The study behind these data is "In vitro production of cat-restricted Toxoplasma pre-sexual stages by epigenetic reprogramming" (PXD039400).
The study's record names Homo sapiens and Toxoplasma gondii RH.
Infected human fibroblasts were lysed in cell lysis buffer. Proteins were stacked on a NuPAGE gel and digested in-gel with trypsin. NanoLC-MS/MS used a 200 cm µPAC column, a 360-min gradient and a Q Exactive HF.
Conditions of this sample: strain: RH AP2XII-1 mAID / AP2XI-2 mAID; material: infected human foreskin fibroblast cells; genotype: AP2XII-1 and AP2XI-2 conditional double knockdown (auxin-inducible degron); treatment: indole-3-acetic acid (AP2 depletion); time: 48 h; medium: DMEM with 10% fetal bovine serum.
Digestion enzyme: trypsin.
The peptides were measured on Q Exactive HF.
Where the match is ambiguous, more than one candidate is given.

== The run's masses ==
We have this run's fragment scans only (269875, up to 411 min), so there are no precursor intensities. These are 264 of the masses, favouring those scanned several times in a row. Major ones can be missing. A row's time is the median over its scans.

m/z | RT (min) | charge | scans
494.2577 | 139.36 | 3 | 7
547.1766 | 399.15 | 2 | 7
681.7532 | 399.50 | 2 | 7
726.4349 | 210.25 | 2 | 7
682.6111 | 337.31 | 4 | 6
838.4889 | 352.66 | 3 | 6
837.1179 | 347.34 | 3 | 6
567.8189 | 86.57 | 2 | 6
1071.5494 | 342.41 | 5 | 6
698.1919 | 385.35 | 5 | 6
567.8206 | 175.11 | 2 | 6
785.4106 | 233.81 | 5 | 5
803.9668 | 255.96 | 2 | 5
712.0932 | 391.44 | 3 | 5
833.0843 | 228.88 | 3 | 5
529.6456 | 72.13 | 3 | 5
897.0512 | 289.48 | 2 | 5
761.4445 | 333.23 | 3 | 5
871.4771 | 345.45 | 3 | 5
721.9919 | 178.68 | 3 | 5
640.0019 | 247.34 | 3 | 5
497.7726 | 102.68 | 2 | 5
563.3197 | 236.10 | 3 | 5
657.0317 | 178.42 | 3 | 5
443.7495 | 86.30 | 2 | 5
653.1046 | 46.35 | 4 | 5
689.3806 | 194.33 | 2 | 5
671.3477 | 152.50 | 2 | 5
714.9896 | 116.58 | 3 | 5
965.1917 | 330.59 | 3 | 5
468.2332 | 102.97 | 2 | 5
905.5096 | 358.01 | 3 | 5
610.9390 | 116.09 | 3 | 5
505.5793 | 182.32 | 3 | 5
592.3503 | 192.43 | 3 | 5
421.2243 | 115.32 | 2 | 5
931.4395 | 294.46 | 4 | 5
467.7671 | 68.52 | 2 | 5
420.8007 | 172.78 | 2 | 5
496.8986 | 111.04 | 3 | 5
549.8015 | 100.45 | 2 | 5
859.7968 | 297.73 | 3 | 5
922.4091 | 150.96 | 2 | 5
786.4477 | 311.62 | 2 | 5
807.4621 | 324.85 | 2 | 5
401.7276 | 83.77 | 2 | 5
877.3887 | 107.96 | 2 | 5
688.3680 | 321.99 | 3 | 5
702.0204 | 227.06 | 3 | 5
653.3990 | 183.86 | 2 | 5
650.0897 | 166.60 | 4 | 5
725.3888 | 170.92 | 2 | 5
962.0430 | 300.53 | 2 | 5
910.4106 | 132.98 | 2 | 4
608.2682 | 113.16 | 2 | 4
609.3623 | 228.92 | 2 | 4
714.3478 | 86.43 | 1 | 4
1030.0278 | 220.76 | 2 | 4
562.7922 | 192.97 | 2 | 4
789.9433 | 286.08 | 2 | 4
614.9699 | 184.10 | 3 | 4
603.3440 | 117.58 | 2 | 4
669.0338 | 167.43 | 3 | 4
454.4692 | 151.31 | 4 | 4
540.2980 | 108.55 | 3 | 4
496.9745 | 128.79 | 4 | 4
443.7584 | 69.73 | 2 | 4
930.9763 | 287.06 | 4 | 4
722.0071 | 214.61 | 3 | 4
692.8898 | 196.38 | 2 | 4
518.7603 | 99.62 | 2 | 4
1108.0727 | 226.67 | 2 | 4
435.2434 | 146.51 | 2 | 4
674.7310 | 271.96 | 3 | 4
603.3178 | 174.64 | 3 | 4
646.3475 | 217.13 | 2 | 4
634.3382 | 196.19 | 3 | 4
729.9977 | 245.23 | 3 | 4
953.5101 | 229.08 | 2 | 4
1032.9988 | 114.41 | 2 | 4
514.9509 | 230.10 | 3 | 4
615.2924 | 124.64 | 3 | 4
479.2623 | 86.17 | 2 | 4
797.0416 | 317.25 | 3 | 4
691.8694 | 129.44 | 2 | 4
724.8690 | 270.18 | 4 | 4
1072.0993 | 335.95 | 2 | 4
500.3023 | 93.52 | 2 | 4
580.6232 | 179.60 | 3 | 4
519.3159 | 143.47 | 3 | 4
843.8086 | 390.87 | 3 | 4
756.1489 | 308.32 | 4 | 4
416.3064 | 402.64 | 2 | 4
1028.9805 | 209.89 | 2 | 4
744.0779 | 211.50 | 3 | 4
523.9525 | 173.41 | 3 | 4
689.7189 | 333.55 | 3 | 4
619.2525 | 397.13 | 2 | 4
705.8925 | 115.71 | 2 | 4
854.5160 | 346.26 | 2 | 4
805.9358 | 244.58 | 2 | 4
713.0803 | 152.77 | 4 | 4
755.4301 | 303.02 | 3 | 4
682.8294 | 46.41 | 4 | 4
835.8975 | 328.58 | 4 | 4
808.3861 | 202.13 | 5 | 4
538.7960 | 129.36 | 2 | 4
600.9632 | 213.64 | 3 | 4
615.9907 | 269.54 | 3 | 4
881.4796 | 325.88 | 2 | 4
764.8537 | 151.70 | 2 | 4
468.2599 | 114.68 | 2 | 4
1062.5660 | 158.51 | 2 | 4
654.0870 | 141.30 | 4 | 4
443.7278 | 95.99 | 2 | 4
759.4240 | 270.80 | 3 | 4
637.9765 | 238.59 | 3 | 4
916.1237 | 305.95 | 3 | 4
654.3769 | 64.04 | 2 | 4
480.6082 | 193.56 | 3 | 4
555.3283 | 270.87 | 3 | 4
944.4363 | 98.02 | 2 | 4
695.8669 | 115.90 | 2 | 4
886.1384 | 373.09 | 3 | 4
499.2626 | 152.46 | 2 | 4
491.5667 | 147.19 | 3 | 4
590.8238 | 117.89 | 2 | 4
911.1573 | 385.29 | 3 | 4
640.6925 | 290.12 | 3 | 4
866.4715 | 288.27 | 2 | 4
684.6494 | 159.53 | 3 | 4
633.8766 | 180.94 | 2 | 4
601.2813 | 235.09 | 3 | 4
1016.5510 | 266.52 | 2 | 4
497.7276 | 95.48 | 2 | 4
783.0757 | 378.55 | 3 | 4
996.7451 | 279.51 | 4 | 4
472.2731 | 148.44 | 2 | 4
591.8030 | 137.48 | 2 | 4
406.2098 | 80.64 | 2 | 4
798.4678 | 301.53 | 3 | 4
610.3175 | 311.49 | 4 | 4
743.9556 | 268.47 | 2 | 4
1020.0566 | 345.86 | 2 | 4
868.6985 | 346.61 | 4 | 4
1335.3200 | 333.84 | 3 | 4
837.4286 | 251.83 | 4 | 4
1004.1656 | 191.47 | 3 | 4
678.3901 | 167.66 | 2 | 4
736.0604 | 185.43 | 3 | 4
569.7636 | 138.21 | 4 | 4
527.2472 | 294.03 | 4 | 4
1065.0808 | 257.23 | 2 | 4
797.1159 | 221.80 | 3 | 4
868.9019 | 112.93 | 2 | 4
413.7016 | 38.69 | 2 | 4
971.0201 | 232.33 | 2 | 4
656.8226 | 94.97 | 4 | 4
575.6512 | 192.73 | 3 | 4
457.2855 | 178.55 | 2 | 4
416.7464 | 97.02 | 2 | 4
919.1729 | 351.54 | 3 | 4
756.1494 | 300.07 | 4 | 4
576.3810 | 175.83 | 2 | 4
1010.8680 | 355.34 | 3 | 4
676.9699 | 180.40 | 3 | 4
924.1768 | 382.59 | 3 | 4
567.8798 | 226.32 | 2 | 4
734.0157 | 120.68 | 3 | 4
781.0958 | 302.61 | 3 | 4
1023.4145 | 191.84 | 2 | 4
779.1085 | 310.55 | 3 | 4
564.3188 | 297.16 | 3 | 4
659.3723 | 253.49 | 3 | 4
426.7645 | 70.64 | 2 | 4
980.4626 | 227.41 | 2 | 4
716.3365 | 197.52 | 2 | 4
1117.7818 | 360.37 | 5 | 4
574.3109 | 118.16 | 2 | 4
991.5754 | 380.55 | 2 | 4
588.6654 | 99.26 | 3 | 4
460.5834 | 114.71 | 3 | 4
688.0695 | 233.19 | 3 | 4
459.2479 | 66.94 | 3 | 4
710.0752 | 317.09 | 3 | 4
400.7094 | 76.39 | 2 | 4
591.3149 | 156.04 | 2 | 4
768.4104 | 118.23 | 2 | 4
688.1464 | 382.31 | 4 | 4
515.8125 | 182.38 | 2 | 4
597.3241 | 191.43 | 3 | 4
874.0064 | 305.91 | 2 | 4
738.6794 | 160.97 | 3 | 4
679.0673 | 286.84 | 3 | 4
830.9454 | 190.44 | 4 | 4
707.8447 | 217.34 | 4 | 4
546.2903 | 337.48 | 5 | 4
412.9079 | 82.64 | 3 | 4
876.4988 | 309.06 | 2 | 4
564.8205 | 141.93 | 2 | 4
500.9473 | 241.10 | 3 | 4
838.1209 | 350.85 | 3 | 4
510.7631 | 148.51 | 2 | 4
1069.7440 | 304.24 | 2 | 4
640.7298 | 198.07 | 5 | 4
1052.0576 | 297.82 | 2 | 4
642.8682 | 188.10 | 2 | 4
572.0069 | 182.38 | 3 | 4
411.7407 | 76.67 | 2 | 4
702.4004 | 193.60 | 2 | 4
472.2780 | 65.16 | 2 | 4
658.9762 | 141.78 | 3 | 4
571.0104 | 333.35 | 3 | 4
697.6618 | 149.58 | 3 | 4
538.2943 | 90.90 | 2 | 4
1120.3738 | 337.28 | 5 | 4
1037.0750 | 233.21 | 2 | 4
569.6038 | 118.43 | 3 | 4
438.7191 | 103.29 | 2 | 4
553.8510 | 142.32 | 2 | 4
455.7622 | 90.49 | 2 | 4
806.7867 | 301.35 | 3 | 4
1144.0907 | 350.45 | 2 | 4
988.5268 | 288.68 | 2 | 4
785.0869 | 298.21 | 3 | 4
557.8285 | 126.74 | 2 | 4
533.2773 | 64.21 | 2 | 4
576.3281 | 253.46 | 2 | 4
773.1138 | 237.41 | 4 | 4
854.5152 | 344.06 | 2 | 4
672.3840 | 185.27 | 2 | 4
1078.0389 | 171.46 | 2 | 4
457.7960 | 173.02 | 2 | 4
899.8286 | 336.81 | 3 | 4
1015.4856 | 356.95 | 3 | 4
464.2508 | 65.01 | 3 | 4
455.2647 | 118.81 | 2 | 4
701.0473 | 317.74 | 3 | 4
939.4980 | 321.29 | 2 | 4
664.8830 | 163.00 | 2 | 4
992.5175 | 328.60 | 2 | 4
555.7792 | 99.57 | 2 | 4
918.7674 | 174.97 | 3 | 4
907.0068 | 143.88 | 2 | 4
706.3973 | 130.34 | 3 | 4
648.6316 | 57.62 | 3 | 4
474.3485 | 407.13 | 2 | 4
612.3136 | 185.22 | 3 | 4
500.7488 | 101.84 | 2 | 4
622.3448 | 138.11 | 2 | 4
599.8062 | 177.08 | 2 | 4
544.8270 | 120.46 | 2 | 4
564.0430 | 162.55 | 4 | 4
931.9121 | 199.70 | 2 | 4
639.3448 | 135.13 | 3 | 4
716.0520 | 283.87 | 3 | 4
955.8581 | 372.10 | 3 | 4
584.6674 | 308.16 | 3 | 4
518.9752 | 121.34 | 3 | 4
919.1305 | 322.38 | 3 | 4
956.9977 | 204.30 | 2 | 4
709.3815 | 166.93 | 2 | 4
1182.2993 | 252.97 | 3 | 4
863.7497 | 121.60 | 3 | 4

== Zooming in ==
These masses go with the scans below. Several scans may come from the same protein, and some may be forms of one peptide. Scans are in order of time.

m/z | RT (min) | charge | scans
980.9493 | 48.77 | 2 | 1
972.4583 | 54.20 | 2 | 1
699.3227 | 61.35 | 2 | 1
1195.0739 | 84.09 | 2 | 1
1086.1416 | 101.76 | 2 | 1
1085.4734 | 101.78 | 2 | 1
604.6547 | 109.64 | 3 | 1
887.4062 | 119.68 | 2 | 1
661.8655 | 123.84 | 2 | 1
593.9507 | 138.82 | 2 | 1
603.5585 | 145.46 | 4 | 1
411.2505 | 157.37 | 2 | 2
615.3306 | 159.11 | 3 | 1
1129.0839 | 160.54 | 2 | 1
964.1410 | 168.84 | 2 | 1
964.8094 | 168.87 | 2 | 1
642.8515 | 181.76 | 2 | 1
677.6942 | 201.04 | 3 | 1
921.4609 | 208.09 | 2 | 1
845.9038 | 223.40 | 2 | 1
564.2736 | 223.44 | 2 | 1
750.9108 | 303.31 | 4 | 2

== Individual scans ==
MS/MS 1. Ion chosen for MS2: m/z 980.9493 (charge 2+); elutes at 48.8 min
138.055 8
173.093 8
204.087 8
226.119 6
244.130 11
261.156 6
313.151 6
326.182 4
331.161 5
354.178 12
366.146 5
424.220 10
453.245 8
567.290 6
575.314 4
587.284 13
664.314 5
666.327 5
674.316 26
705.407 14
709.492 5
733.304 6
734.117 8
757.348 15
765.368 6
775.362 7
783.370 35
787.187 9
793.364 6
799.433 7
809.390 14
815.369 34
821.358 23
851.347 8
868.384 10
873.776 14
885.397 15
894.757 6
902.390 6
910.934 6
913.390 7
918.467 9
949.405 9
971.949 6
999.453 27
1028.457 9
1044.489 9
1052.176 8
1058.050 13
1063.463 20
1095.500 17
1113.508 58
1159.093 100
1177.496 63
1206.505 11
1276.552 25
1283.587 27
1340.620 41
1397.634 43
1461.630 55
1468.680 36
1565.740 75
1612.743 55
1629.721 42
Call: TAASPAGGAVNNQM[Oxidation]SYYNK via the M+1 peak - secure
Source protein: Poly(A) RNA export protein, putative (BN1205_019780, B9PIC9, Toxoplasma gondii)
Peak assignments:
* 173.093 = b_2
* 226.119 = b_3-18
* 244.130 = b_3
* 261.156 = y_2
* 313.151 = b_4-18
* 331.161 = b_4
* 354.178 = int. PAGGA
* 424.220 = y_3
* 453.245 = int. PAGGAV
* 587.284 = y_4
* 666.327 = b_9-18
* 674.316 = y_5
* 757.348 = y_6-64
* 783.370 = y_15-64^2
* 815.369 = y_15^2
* 821.358 = y_6
* 885.397 = y_17-18^2
* 949.405 = y_7
* 971.949 = parent-17^2
* 999.453 = y_8-64
* 1063.463 = y_8
* 1177.496 = y_9
* 1276.552 = y_10
* 1340.620 = y_12-64
* 1461.630 = y_13
* 1468.680 = y_14-64
* 1565.740 = y_15-64
* 1629.721 = y_15

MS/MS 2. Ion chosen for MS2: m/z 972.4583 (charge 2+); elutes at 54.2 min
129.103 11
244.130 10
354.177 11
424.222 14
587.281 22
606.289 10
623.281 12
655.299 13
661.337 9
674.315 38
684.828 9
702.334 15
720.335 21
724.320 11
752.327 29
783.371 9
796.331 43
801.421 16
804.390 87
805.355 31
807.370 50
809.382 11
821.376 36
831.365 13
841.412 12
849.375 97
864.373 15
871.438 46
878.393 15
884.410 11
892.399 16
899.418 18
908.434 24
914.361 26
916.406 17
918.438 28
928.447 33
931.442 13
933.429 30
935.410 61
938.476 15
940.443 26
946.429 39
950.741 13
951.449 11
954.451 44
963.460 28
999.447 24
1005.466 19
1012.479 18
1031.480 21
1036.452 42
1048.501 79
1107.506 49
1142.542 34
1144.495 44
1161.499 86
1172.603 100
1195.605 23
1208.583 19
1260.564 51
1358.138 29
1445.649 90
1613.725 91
Call: TAASPAGGAVNNQMSYYNK - probable
Source protein: Poly(A) RNA export protein, putative (BN1205_019780, B9PIC9, Toxoplasma gondii)
Peak assignments:
* 129.103 = y_1-18
* 244.130 = b_3
* 354.177 = int. PAGGA
* 424.222 = y_3
* 587.281 = y_4
* 674.315 = y_5
* 805.355 = y_6
* 807.370 = y_15^2
* 933.429 = y_7
* 963.460 = parent-18^2
* 1161.499 = y_9
* 1260.564 = y_10
* 1445.649 = y_13
* 1613.725 = y_15

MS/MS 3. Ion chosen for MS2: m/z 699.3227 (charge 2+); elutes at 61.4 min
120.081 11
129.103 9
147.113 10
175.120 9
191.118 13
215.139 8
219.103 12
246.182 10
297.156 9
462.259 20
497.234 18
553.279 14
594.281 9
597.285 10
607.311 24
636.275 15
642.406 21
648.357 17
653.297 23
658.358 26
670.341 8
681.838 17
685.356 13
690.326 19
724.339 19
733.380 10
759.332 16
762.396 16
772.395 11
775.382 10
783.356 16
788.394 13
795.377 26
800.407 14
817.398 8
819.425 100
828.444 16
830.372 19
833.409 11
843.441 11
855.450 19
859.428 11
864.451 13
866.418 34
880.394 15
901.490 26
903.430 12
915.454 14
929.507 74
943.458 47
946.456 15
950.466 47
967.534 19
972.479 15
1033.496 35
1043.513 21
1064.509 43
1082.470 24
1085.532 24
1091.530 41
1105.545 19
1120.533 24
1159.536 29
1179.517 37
Call: AFDNMGNSVTDVK - secure
Source protein: Poly(A) RNA export protein, putative (BN1205_019780, B9PIC9, Toxoplasma gondii)
Peak assignments:
* 120.081 = imm F
* 129.103 = y_1-18
* 147.113 = y_1
* 191.118 = a_2
* 246.182 = y_2
* 462.259 = y_4
* 648.357 = y_6
* 690.326 = parent-18^2
* 762.396 = y_7
* 819.425 = y_8
* 950.466 = y_9
* 1064.509 = y_10
* 1179.517 = y_11

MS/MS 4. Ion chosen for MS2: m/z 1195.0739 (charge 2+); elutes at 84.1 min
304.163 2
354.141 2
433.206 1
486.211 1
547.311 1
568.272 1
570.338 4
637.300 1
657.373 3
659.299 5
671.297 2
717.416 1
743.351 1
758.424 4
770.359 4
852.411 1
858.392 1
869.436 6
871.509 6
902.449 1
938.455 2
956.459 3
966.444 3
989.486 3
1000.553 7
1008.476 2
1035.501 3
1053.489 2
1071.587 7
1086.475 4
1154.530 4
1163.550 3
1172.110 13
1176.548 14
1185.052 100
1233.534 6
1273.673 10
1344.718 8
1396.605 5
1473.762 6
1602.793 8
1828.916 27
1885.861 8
Call: HGQYANVVSTNDEEQGLTELGK - probable
Source protein: Serine/threonine-protein phosphatase PGAM5, mitochondrial (BN1205_053330, B9PYX4, Toxoplasma gondii)
Peak assignments:
* 486.211 = b_4
* 547.311 = y_5
* 671.297 = b_6
* 717.416 = y_7
* 770.359 = b_7
* 852.411 = b_8-17
* 869.436 = b_8
* 938.455 = b_9-18
* 956.459 = b_9
* 1154.530 = b_11-17

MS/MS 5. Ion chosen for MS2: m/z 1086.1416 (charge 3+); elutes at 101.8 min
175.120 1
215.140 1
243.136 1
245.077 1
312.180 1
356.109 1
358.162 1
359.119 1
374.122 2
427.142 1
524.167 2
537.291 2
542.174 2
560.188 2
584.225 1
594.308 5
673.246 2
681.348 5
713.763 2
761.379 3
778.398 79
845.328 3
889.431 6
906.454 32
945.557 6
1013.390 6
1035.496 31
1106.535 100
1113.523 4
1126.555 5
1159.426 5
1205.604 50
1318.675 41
Call: IEDENEDNAEGEEEDAFLVAEQPSGPQHR via the M+2 peak - probable
Source protein: rRNA-processing protein EFG1 (TGRH88_030490, A0A7J6K7D9, Toxoplasma gondii)
Peak assignments:
* 175.120 = y_1
* 215.140 = a_2
* 243.136 = b_2
* 245.077 = int. ED
* 312.180 = y_2
* 356.109 = int. EDE-18
* 358.162 = b_3
* 359.119 = int. DEN
* 374.122 = int. EDE
* 537.291 = y_4
* 584.225 = b_5-17
* 594.308 = y_5
* 681.348 = y_6
* 761.379 = y_7-17
* 778.398 = y_7
* 845.328 = b_7
* 889.431 = y_8-17
* 906.454 = y_8
* 1035.496 = y_9
* 1106.535 = y_10
* 1159.426 = b_10
* 1205.604 = y_11
* 1318.675 = y_12

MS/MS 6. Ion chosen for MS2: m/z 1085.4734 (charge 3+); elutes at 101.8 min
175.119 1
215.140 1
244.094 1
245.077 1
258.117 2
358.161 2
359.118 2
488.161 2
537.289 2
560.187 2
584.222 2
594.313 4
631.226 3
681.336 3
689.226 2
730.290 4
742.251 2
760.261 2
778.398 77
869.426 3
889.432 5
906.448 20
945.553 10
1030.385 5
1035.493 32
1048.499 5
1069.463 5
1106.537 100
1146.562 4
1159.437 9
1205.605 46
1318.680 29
Call: IEDENEDNAEGEEEDAFLVAEQPSGPQHR - secure
Source protein: rRNA-processing protein EFG1 (TGRH88_030490, A0A7J6K7D9, Toxoplasma gondii)
Peak assignments:
* 175.119 = y_1
* 215.140 = a_2
* 244.094 = int. EN
* 245.077 = int. ED
* 358.161 = b_3
* 359.118 = int. DEN
* 488.161 = int. EDEN
* 537.289 = y_4
* 584.222 = b_5-17
* 594.313 = y_5
* 681.336 = y_6
* 730.290 = b_6
* 778.398 = y_7
* 889.432 = y_8-17
* 906.448 = y_8
* 1030.385 = b_9
* 1035.493 = y_9
* 1048.499 = y_19^2
* 1106.537 = y_10
* 1159.437 = b_10
* 1205.605 = y_11
* 1318.680 = y_12

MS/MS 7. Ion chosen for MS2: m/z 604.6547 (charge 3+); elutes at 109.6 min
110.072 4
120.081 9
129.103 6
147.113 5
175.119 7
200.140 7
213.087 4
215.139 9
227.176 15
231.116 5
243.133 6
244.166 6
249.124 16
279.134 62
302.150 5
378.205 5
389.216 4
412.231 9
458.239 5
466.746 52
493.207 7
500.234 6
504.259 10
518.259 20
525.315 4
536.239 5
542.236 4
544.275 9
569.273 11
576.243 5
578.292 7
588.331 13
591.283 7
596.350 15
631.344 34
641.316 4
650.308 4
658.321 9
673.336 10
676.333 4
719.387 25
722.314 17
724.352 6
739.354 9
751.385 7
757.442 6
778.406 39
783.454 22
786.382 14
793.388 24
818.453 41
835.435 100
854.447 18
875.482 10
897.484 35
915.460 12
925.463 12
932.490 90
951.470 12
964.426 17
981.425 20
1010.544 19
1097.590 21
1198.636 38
Call: IEEEITSLDSVALHQK - probable or LEEEITSLDSVALHQK - outside chance
Source protein: rRNA-processing protein EFG1 (TGRH88_030490, A0A7J6K7D9, Toxoplasma gondii)
Peak assignments (first sequence):
* 110.072 = imm H
* 129.103 = y_1-18
* 147.113 = y_1
* 215.139 = a_2
* 243.133 = b_2
* 412.231 = y_3
* 525.315 = y_4
* 596.350 = y_5
* 897.484 = y_8
* 915.460 = b_8
* 1010.544 = y_9
* 1097.590 = y_10
* 1198.636 = y_11

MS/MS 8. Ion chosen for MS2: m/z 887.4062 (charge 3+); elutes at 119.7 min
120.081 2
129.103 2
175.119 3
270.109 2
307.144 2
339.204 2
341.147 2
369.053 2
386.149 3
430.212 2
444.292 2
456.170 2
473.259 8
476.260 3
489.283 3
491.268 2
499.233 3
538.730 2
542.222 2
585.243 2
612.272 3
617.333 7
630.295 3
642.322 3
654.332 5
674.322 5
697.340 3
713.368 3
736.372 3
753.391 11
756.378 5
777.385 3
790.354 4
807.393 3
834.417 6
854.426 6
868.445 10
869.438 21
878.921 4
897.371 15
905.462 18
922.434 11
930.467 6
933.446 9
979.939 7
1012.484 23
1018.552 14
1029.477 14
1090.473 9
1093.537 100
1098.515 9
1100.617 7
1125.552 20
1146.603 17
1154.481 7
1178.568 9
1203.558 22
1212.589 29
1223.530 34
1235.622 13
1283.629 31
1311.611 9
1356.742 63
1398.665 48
Call: DATNAEVDAC[Carbamidomethyl]TLDASIEEHQSNLR via the M+1 peak - probable
Source protein: rRNA-processing protein EFG1 (TGRH88_030490, A0A7J6K7D9, Toxoplasma gondii)
Peak assignments:
* 175.119 = y_1
* 270.109 = b_3-18
* 456.170 = b_5-17
* 489.283 = y_4
* 617.333 = y_5
* 642.322 = y_11^2
* 736.372 = y_6-18
* 756.378 = y_13^2
* 922.434 = y_16^2
* 979.939 = y_17^2
* 1012.484 = y_8
* 1029.477 = y_18^2
* 1125.552 = y_9
* 1212.589 = y_10
* 1283.629 = y_11
* 1398.665 = y_12

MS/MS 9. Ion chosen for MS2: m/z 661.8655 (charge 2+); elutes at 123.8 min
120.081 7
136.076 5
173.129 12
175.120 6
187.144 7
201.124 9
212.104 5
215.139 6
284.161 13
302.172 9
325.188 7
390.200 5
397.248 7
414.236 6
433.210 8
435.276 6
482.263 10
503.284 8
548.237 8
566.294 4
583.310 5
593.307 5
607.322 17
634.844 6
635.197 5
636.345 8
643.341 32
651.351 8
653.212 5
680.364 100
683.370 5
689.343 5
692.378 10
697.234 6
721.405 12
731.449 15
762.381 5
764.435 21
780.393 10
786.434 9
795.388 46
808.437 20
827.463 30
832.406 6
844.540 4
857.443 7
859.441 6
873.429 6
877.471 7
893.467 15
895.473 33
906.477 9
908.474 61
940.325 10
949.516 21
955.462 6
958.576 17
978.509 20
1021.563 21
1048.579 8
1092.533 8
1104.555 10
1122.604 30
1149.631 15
Call: SLTLLDPTYATK - secure
Source protein: dolichyl-diphosphooligosaccharide--protein glycotransferase (BN1205_024140, B6KJL1, Toxoplasma gondii)
Peak assignments:
* 136.076 = imm Y
* 173.129 = a_2
* 201.124 = b_2
* 284.161 = b_3-18
* 302.172 = b_3
* 397.248 = b_4-18
* 433.210 = int. PTYA
* 482.263 = y_4
* 583.310 = y_5
* 680.364 = y_6
* 795.388 = y_7
* 908.474 = y_8
* 1021.563 = y_9
* 1122.604 = y_10

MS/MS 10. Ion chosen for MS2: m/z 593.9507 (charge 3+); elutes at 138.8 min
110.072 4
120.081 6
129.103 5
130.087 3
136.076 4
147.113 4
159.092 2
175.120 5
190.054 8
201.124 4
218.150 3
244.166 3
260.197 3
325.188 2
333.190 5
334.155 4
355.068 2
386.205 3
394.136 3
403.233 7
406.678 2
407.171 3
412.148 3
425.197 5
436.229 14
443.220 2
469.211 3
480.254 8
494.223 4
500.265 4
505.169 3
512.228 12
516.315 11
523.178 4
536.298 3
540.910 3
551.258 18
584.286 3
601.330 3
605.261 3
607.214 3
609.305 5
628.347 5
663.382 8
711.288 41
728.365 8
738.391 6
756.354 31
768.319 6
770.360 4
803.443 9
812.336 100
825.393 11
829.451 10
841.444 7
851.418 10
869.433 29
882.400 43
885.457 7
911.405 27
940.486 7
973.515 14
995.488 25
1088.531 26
Call: MGVHSPFLVTC[Carbamidomethyl]DNFR - secure
Source protein: Poly(A) RNA export protein, putative (BN1205_019780, B9PIC9, Toxoplasma gondii)
Peak assignments:
* 110.072 = imm H
* 120.081 = imm F
* 175.120 = y_1
* 201.124 = int. VT
* 406.678 = y_6^2
* 425.197 = b_4
* 436.229 = y_3
* 494.223 = b_5-18
* 512.228 = b_5
* 551.258 = y_4
* 711.288 = y_5
* 756.354 = b_7
* 812.336 = y_6
* 841.444 = a_8
* 851.418 = b_8-18
* 869.433 = b_8
* 911.405 = y_7

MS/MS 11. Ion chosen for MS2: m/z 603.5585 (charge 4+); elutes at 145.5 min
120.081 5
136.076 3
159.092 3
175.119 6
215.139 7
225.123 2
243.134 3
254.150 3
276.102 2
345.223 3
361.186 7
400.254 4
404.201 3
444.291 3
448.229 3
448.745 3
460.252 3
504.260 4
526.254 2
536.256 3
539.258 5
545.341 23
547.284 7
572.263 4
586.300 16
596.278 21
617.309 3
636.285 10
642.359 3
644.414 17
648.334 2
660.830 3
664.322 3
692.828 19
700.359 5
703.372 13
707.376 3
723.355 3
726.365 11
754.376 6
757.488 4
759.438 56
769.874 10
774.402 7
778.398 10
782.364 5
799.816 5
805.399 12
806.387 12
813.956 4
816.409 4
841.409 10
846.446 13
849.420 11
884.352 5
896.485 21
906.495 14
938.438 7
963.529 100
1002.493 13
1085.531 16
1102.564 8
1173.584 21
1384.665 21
Call: SMGLFPDKEHELPGVAVGSVEGR - secure
Source protein: Poly(A) RNA export protein, putative (BN1205_019780, B9PIC9, Toxoplasma gondii)
Peak assignments:
* 120.081 = imm F
* 175.119 = y_1
* 254.150 = int. PGV
* 276.102 = b_3
* 361.186 = y_3
* 460.252 = y_4
* 536.256 = b_5
* 547.284 = y_5
* 586.300 = y_6-18
* 636.285 = b_11^2
* 692.828 = b_12^2
* 703.372 = y_7
* 769.874 = b_14^2
* 774.402 = y_8
* 1384.665 = b_12
Probably mixed in: TRPGWQPFSPEFAYK, charge 3, m/z 604.30; its peaks: b_6 726.365, y_6 754.376, y_7 841.409, y_9 1085.531

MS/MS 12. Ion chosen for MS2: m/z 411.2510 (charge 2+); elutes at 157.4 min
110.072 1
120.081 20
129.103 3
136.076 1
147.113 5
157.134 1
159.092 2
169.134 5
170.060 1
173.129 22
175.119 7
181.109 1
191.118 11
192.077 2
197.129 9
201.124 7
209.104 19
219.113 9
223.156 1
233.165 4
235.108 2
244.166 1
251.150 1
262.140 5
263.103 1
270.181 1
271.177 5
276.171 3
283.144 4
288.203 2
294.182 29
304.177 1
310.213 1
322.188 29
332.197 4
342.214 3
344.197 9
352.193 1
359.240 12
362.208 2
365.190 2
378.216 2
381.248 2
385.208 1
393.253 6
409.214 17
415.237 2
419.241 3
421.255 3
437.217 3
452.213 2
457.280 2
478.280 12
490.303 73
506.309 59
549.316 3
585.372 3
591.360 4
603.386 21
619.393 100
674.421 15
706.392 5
Call: FAIPVFK - secure
Source protein: dolichyl-diphosphooligosaccharide--protein glycotransferase (BN1205_024140, B6KJL1, Toxoplasma gondii)
Peak assignments:
* 120.081 = imm F
* 129.103 = y_1-18
* 147.113 = y_1
* 191.118 = a_2
* 219.113 = b_2
* 276.171 = y_2-18
* 294.182 = y_2
* 310.213 = int. IPV
* 332.197 = b_3
* 344.197 = int. PVF
* 381.248 = int. AIPV
* 393.253 = y_3
* 457.280 = int. IPVF
* 490.303 = y_4
* 603.386 = y_5
* 674.421 = y_6

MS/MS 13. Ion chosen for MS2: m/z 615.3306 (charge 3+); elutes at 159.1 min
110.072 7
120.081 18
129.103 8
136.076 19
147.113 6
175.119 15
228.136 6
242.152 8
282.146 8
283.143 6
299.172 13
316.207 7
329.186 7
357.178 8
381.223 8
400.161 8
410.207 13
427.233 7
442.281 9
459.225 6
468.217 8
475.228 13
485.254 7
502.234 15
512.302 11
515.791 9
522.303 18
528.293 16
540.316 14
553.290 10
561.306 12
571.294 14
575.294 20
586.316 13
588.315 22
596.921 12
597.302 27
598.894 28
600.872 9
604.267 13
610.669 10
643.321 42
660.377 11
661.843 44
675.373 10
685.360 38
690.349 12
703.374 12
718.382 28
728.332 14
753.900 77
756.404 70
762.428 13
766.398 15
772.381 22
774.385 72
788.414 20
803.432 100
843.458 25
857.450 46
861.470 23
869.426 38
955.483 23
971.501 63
Call: QGIQIYAVNTIDFHPK - secure
Source protein: Poly(A) RNA export protein, putative (BN1205_019780, B9PIC9, Toxoplasma gondii)
Peak assignments:
* 110.072 = imm H
* 120.081 = imm F
* 129.103 = y_1-18
* 136.076 = imm Y
* 147.113 = y_1
* 282.146 = b_3-17
* 299.172 = b_3
* 381.223 = y_3
* 400.161 = int. DFH
* 410.207 = b_4-17
* 427.233 = b_4
* 522.303 = b_5-18
* 528.293 = y_4
* 540.316 = b_5
* 571.294 = y_10^2
* 643.321 = y_5
* 685.360 = b_6-18
* 703.374 = b_6
* 756.404 = y_6
* 857.450 = y_7
* 971.501 = y_8

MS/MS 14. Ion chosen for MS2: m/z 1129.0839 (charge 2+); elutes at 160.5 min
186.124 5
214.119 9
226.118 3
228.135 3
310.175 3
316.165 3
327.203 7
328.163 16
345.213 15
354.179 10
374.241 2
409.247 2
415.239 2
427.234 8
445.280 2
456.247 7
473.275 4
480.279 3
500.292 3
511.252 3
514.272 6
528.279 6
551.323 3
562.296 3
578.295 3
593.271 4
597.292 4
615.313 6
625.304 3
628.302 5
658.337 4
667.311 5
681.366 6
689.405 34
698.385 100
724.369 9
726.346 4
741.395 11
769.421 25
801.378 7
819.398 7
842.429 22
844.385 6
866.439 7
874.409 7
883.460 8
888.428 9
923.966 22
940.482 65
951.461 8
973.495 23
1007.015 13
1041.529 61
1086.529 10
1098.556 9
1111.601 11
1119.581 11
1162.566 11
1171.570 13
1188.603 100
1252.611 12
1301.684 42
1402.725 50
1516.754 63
Call: NVNVSNLNTLFTGNAPQQPTK - secure
Source protein: Poly(A) RNA export protein, putative (BN1205_019780, B9PIC9, Toxoplasma gondii)
Peak assignments:
* 186.124 = a_2
* 214.119 = b_2
* 226.118 = int. PQ
* 228.135 = int. NL
* 327.203 = y_3-18
* 328.163 = b_3
* 345.213 = y_3
* 354.179 = int. PQQ
* 427.234 = b_4
* 456.247 = y_4-17
* 473.275 = y_4
* 514.272 = b_5
* 628.302 = b_6
* 681.366 = y_6-17
* 698.385 = y_6
* 724.369 = b_7-17
* 741.395 = b_7
* 769.421 = y_7
* 866.439 = y_8-17
* 883.460 = y_8
* 940.482 = y_9
* 1041.529 = y_10
* 1171.570 = y_11-17
* 1188.603 = y_11
* 1301.684 = y_12
* 1402.725 = y_13
* 1516.754 = y_14

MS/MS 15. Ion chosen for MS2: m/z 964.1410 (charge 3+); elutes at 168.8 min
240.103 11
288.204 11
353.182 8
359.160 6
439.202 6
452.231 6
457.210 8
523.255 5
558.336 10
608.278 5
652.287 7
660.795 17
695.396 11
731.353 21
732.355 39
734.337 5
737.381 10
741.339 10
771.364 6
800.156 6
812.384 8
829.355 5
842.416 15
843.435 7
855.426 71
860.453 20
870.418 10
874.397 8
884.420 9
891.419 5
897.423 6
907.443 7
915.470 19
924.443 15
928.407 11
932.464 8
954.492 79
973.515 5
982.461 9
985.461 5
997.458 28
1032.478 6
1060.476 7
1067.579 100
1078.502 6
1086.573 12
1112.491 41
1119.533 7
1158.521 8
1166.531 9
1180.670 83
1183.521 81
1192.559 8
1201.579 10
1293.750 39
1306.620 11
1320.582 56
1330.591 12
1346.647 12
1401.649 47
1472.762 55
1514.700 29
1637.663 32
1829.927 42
Call: QTGVTAEC[Carbamidomethyl]NVGNDSYIILVC[Carbamidomethyl]HGNVIR via the M+1 peak - probable
Source protein: Serine/threonine-protein phosphatase PGAM5, mitochondrial (BN1205_053330, B9PYX4, Toxoplasma gondii)
Peak assignments:
* 288.204 = y_2
* 558.336 = y_5
* 695.396 = y_6
* 829.355 = b_8-18
* 855.426 = y_7
* 915.470 = y_16^2
* 954.492 = y_8
* 1032.478 = a_10
* 1060.476 = b_10
* 1067.579 = y_9
* 1166.531 = b_21^2
* 1180.670 = y_10
* 1293.750 = y_11
* 1829.927 = y_16

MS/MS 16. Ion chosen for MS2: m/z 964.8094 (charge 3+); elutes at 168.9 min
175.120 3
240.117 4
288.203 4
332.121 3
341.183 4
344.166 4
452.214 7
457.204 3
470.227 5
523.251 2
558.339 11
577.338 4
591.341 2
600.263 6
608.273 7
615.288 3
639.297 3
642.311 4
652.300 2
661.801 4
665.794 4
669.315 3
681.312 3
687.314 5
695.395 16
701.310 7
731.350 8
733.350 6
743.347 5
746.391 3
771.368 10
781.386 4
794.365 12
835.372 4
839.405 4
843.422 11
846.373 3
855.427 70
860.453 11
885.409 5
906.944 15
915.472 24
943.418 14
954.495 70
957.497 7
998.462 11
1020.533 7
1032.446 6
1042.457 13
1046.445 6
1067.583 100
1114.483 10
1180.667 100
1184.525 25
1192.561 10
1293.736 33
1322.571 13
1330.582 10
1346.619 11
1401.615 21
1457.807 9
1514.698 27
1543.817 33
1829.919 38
Call: QTGVTAEC[Carbamidomethyl]NVGNDSYIILVC[Carbamidomethyl]HGNVIR via the M+3 peak - probable
Source protein: Serine/threonine-protein phosphatase PGAM5, mitochondrial (BN1205_053330, B9PYX4, Toxoplasma gondii)
Peak assignments:
* 175.120 = y_1
* 288.203 = y_2
* 470.227 = b_5-17
* 558.339 = y_5
* 669.315 = b_7-18
* 695.395 = y_6
* 855.427 = y_7
* 906.944 = y_16-17^2
* 915.472 = y_16^2
* 954.495 = y_8
* 1042.457 = b_10-18
* 1067.583 = y_9
* 1180.667 = y_10
* 1293.736 = y_11
* 1829.919 = y_16

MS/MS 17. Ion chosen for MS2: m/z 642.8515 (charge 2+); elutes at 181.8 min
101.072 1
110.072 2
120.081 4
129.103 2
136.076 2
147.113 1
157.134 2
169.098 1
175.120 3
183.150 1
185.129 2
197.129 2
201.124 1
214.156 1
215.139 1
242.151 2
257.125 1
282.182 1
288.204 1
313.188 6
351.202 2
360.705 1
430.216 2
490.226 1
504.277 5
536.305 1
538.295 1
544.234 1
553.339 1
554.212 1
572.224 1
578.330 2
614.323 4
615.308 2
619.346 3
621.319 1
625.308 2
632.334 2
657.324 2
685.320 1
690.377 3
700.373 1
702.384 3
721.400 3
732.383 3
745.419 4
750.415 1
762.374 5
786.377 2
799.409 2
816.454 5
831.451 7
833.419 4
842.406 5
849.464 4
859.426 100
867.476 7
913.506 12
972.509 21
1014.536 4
Call: ALQLPGC[Carbamidomethyl]AWLR - secure
Source protein: Serine/threonine-protein phosphatase PGAM5, mitochondrial (BN1205_053330, B9PYX4, Toxoplasma gondii)
Peak assignments:
* 101.072 = imm Q
* 157.134 = a_2
* 175.120 = y_1
* 185.129 = b_2
* 214.156 = int. LQ-28
* 242.151 = int. LQ
* 288.204 = y_2
* 313.188 = b_3
* 430.216 = y_7^2
* 685.320 = int. PGC[Carbamidomethyl]AWL
* 762.374 = y_6
* 842.406 = y_7-17
* 859.426 = y_7
* 972.509 = y_8

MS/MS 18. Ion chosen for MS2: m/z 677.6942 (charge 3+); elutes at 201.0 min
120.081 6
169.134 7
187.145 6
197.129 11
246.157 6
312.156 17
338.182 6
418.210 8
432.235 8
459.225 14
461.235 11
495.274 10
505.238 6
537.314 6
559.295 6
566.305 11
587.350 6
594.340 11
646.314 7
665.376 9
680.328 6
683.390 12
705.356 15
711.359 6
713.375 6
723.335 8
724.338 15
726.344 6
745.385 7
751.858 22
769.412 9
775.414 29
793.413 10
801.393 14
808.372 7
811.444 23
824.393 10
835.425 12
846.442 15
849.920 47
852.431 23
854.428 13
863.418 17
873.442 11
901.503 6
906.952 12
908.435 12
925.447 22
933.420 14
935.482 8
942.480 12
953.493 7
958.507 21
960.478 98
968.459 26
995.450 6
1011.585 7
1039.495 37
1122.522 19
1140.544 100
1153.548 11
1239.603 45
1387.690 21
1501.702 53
Call: LFHSVVQFLPSASLSGDAR - secure
Source protein: Nucleolar 12, 25 kDa protein (BN1205_037865, A0A125YYC7, Toxoplasma gondii)
Peak assignments:
* 120.081 = imm F
* 246.157 = y_2
* 418.210 = y_4
* 505.238 = y_5
* 566.305 = b_5-18
* 665.376 = b_6-18
* 683.390 = b_6
* 705.356 = y_7
* 811.444 = b_7
* 863.418 = y_9
* 942.480 = y_10-18
* 958.507 = b_8
* 960.478 = y_10

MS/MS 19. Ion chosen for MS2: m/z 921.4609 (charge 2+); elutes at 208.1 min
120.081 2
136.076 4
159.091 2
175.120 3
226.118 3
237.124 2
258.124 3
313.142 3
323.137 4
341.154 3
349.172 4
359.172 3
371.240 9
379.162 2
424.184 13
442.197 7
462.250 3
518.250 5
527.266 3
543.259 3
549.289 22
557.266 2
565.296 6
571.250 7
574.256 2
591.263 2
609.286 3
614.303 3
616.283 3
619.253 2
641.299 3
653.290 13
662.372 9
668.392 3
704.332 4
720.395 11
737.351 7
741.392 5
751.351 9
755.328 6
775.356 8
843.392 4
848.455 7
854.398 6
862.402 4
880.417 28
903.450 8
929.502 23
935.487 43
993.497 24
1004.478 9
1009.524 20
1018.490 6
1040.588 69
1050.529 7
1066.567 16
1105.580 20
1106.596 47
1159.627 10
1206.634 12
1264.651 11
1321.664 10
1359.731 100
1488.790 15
Call: WATYNTGISWISIDSK - secure
Source protein: Serine/threonine-protein phosphatase PGAM5, mitochondrial (BN1205_053330, B9PYX4, Toxoplasma gondii)
Peak assignments:
* 136.076 = imm Y
* 159.091 = imm W
* 258.124 = b_2
* 349.172 = y_3
* 359.172 = b_3
* 462.250 = y_4
* 549.289 = y_5
* 619.253 = b_5-17
* 662.372 = y_6
* 848.455 = y_7
* 935.487 = y_8
* 1105.580 = y_10
* 1206.634 = y_11

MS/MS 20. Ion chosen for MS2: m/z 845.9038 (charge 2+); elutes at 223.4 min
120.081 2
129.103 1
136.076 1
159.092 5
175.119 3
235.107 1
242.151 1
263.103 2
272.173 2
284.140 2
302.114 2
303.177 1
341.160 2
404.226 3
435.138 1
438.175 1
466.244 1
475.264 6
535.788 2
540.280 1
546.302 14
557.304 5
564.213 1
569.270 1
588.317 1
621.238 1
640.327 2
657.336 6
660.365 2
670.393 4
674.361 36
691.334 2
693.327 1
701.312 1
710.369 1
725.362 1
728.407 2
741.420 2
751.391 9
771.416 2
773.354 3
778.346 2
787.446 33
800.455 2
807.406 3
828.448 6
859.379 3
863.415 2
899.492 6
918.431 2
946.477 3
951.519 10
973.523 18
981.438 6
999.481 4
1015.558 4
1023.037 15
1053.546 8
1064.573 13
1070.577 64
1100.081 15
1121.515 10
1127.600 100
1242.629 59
Call: FDWDGPWLQAATQR - secure
Source protein: Serine/threonine-protein phosphatase PGAM5, mitochondrial (BN1205_053330, B9PYX4, Toxoplasma gondii)
Peak assignments:
* 120.081 = imm F
* 159.092 = imm W
* 175.119 = y_1
* 235.107 = a_2
* 242.151 = int. LQ
* 263.103 = b_2
* 284.140 = int. PW
* 302.114 = int. DW
* 303.177 = y_2
* 341.160 = int. GPW
* 404.226 = y_3
* 475.264 = y_4
* 535.788 = y_9^2
* 546.302 = y_5
* 564.213 = b_4
* 621.238 = b_5
* 657.336 = y_6-17
* 674.361 = y_6
* 787.446 = y_7
* 973.523 = y_8
* 1053.546 = y_9-17
* 1070.577 = y_9
* 1127.600 = y_10
* 1242.629 = y_11

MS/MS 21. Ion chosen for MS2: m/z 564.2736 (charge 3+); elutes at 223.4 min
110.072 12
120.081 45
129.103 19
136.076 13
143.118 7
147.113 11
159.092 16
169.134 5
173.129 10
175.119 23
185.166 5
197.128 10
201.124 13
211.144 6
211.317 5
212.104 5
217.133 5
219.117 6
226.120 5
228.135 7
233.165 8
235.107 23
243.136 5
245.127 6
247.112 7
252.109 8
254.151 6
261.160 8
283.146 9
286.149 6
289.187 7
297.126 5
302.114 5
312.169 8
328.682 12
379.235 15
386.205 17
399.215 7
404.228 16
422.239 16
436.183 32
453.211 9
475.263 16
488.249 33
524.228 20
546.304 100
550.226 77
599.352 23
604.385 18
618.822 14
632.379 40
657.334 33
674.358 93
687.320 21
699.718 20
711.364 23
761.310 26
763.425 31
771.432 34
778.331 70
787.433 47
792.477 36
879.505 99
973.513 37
Same neutral mass as scan 20, in a different charge state and at about the same time. The peaks in common include that scan's y_1, y_3, y_4, y_5, y_6, y_7 and y_8.
Call: FDWDGPWLQAATQR - secure
Source protein: Serine/threonine-protein phosphatase PGAM5, mitochondrial (BN1205_053330, B9PYX4, Toxoplasma gondii)
Peak assignments:
* 120.081 = imm F
* 159.092 = imm W
* 175.119 = y_1
* 235.107 = a_2
* 286.149 = y_2-17
* 328.682 = y_6-18^2
* 404.228 = y_3
* 475.263 = y_4
* 546.304 = y_5
* 657.334 = y_6-17
* 674.358 = y_6
* 787.433 = y_7
* 973.513 = y_8

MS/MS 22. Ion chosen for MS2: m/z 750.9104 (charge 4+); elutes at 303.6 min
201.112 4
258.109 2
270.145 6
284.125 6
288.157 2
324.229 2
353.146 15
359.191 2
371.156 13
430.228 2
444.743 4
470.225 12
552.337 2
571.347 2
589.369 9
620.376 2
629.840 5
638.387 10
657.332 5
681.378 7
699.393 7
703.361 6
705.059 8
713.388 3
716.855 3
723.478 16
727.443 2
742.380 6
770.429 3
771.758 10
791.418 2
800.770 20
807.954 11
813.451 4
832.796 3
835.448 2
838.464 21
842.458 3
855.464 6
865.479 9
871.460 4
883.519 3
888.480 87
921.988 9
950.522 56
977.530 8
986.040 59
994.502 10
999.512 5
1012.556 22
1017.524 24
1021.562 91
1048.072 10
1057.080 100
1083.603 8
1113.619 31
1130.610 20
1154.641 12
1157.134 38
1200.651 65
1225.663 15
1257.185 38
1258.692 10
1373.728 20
Call: no reliable match

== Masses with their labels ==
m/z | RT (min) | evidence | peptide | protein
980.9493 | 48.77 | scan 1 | TAASPAGGAVNNQM[Oxidation]SYYNK via the M+1 peak | Poly(A) RNA export protein, putative (B9PIC9)
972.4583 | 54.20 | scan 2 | TAASPAGGAVNNQMSYYNK | Poly(A) RNA export protein, putative (B9PIC9)
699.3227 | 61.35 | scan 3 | AFDNMGNSVTDVK | Poly(A) RNA export protein, putative (B9PIC9)
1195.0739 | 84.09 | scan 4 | HGQYANVVSTNDEEQGLTELGK | Serine/threonine-protein phosphatase PGAM5, mitochondrial (B9PYX4)
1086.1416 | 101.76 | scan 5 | IEDENEDNAEGEEEDAFLVAEQPSGPQHR via the M+2 peak | rRNA-processing protein EFG1 (A0A7J6K7D9)
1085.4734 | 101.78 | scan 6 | IEDENEDNAEGEEEDAFLVAEQPSGPQHR | rRNA-processing protein EFG1 (A0A7J6K7D9)
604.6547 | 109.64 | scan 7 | IEEEITSLDSVALHQK | rRNA-processing protein EFG1 (A0A7J6K7D9)
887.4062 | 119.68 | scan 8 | DATNAEVDAC[Carbamidomethyl]TLDASIEEHQSNLR via the M+1 peak | rRNA-processing protein EFG1 (A0A7J6K7D9)
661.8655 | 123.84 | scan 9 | SLTLLDPTYATK | dolichyl-diphosphooligosaccharide--protein glycotransferase (B6KJL1)
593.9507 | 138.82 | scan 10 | MGVHSPFLVTC[Carbamidomethyl]DNFR | Poly(A) RNA export protein, putative (B9PIC9)
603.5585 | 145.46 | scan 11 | SMGLFPDKEHELPGVAVGSVEGR | Poly(A) RNA export protein, putative (B9PIC9)
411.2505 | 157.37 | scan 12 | FAIPVFK | dolichyl-diphosphooligosaccharide--protein glycotransferase (B6KJL1)
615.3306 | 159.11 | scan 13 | QGIQIYAVNTIDFHPK | Poly(A) RNA export protein, putative (B9PIC9)
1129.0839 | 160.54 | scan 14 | NVNVSNLNTLFTGNAPQQPTK | Poly(A) RNA export protein, putative (B9PIC9)
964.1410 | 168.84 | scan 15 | QTGVTAEC[Carbamidomethyl]NVGNDSYIILVC[Carbamidomethyl]HGNVIR via the M+1 peak | Serine/threonine-protein phosphatase PGAM5, mitochondrial (B9PYX4)
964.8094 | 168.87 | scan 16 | QTGVTAEC[Carbamidomethyl]NVGNDSYIILVC[Carbamidomethyl]HGNVIR via the M+3 peak | Serine/threonine-protein phosphatase PGAM5, mitochondrial (B9PYX4)
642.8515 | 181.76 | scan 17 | ALQLPGC[Carbamidomethyl]AWLR | Serine/threonine-protein phosphatase PGAM5, mitochondrial (B9PYX4)
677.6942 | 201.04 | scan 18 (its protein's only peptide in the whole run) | LFHSVVQFLPSASLSGDAR | Nucleolar 12, 25 kDa protein (A0A125YYC7) (rests on one peptide)
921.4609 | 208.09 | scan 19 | WATYNTGISWISIDSK | Serine/threonine-protein phosphatase PGAM5, mitochondrial (B9PYX4)
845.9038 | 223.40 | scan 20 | FDWDGPWLQAATQR | Serine/threonine-protein phosphatase PGAM5, mitochondrial (B9PYX4)
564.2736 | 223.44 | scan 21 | FDWDGPWLQAATQR | Serine/threonine-protein phosphatase PGAM5, mitochondrial (B9PYX4)
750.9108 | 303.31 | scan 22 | unassigned | -

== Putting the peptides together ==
- Scans 1, 2, 3, 10, 11, 13 and 14: 6 peptides of Poly(A) RNA export protein, putative (BN1205_019780, B9PIC9, Toxoplasma gondii). These scans cover residues 8-26, 175-210, 222-244, 270-285 and 311-323 of its 375 residues.
- Scans 4, 15, 16, 17, 19, 20 and 21: 5 peptides of Serine/threonine-protein phosphatase PGAM5, mitochondrial (BN1205_053330, B9PYX4, Toxoplasma gondii). These scans cover residues 246-259, 297-318, 435-460 and 466-492 of its 514 residues.
- Scans 5, 6, 7 and 8: 3 peptides of rRNA-processing protein EFG1 (TGRH88_030490, A0A7J6K7D9, Toxoplasma gondii). These scans cover residues 72-87, 134-157 and 209-237 of its 450 residues.
- Scans 9 and 12: 2 peptides of dolichyl-diphosphooligosaccharide--protein glycotransferase (BN1205_024140, B6KJL1, Toxoplasma gondii). These scans cover residues 375-386 and 487-493 of its 753 residues.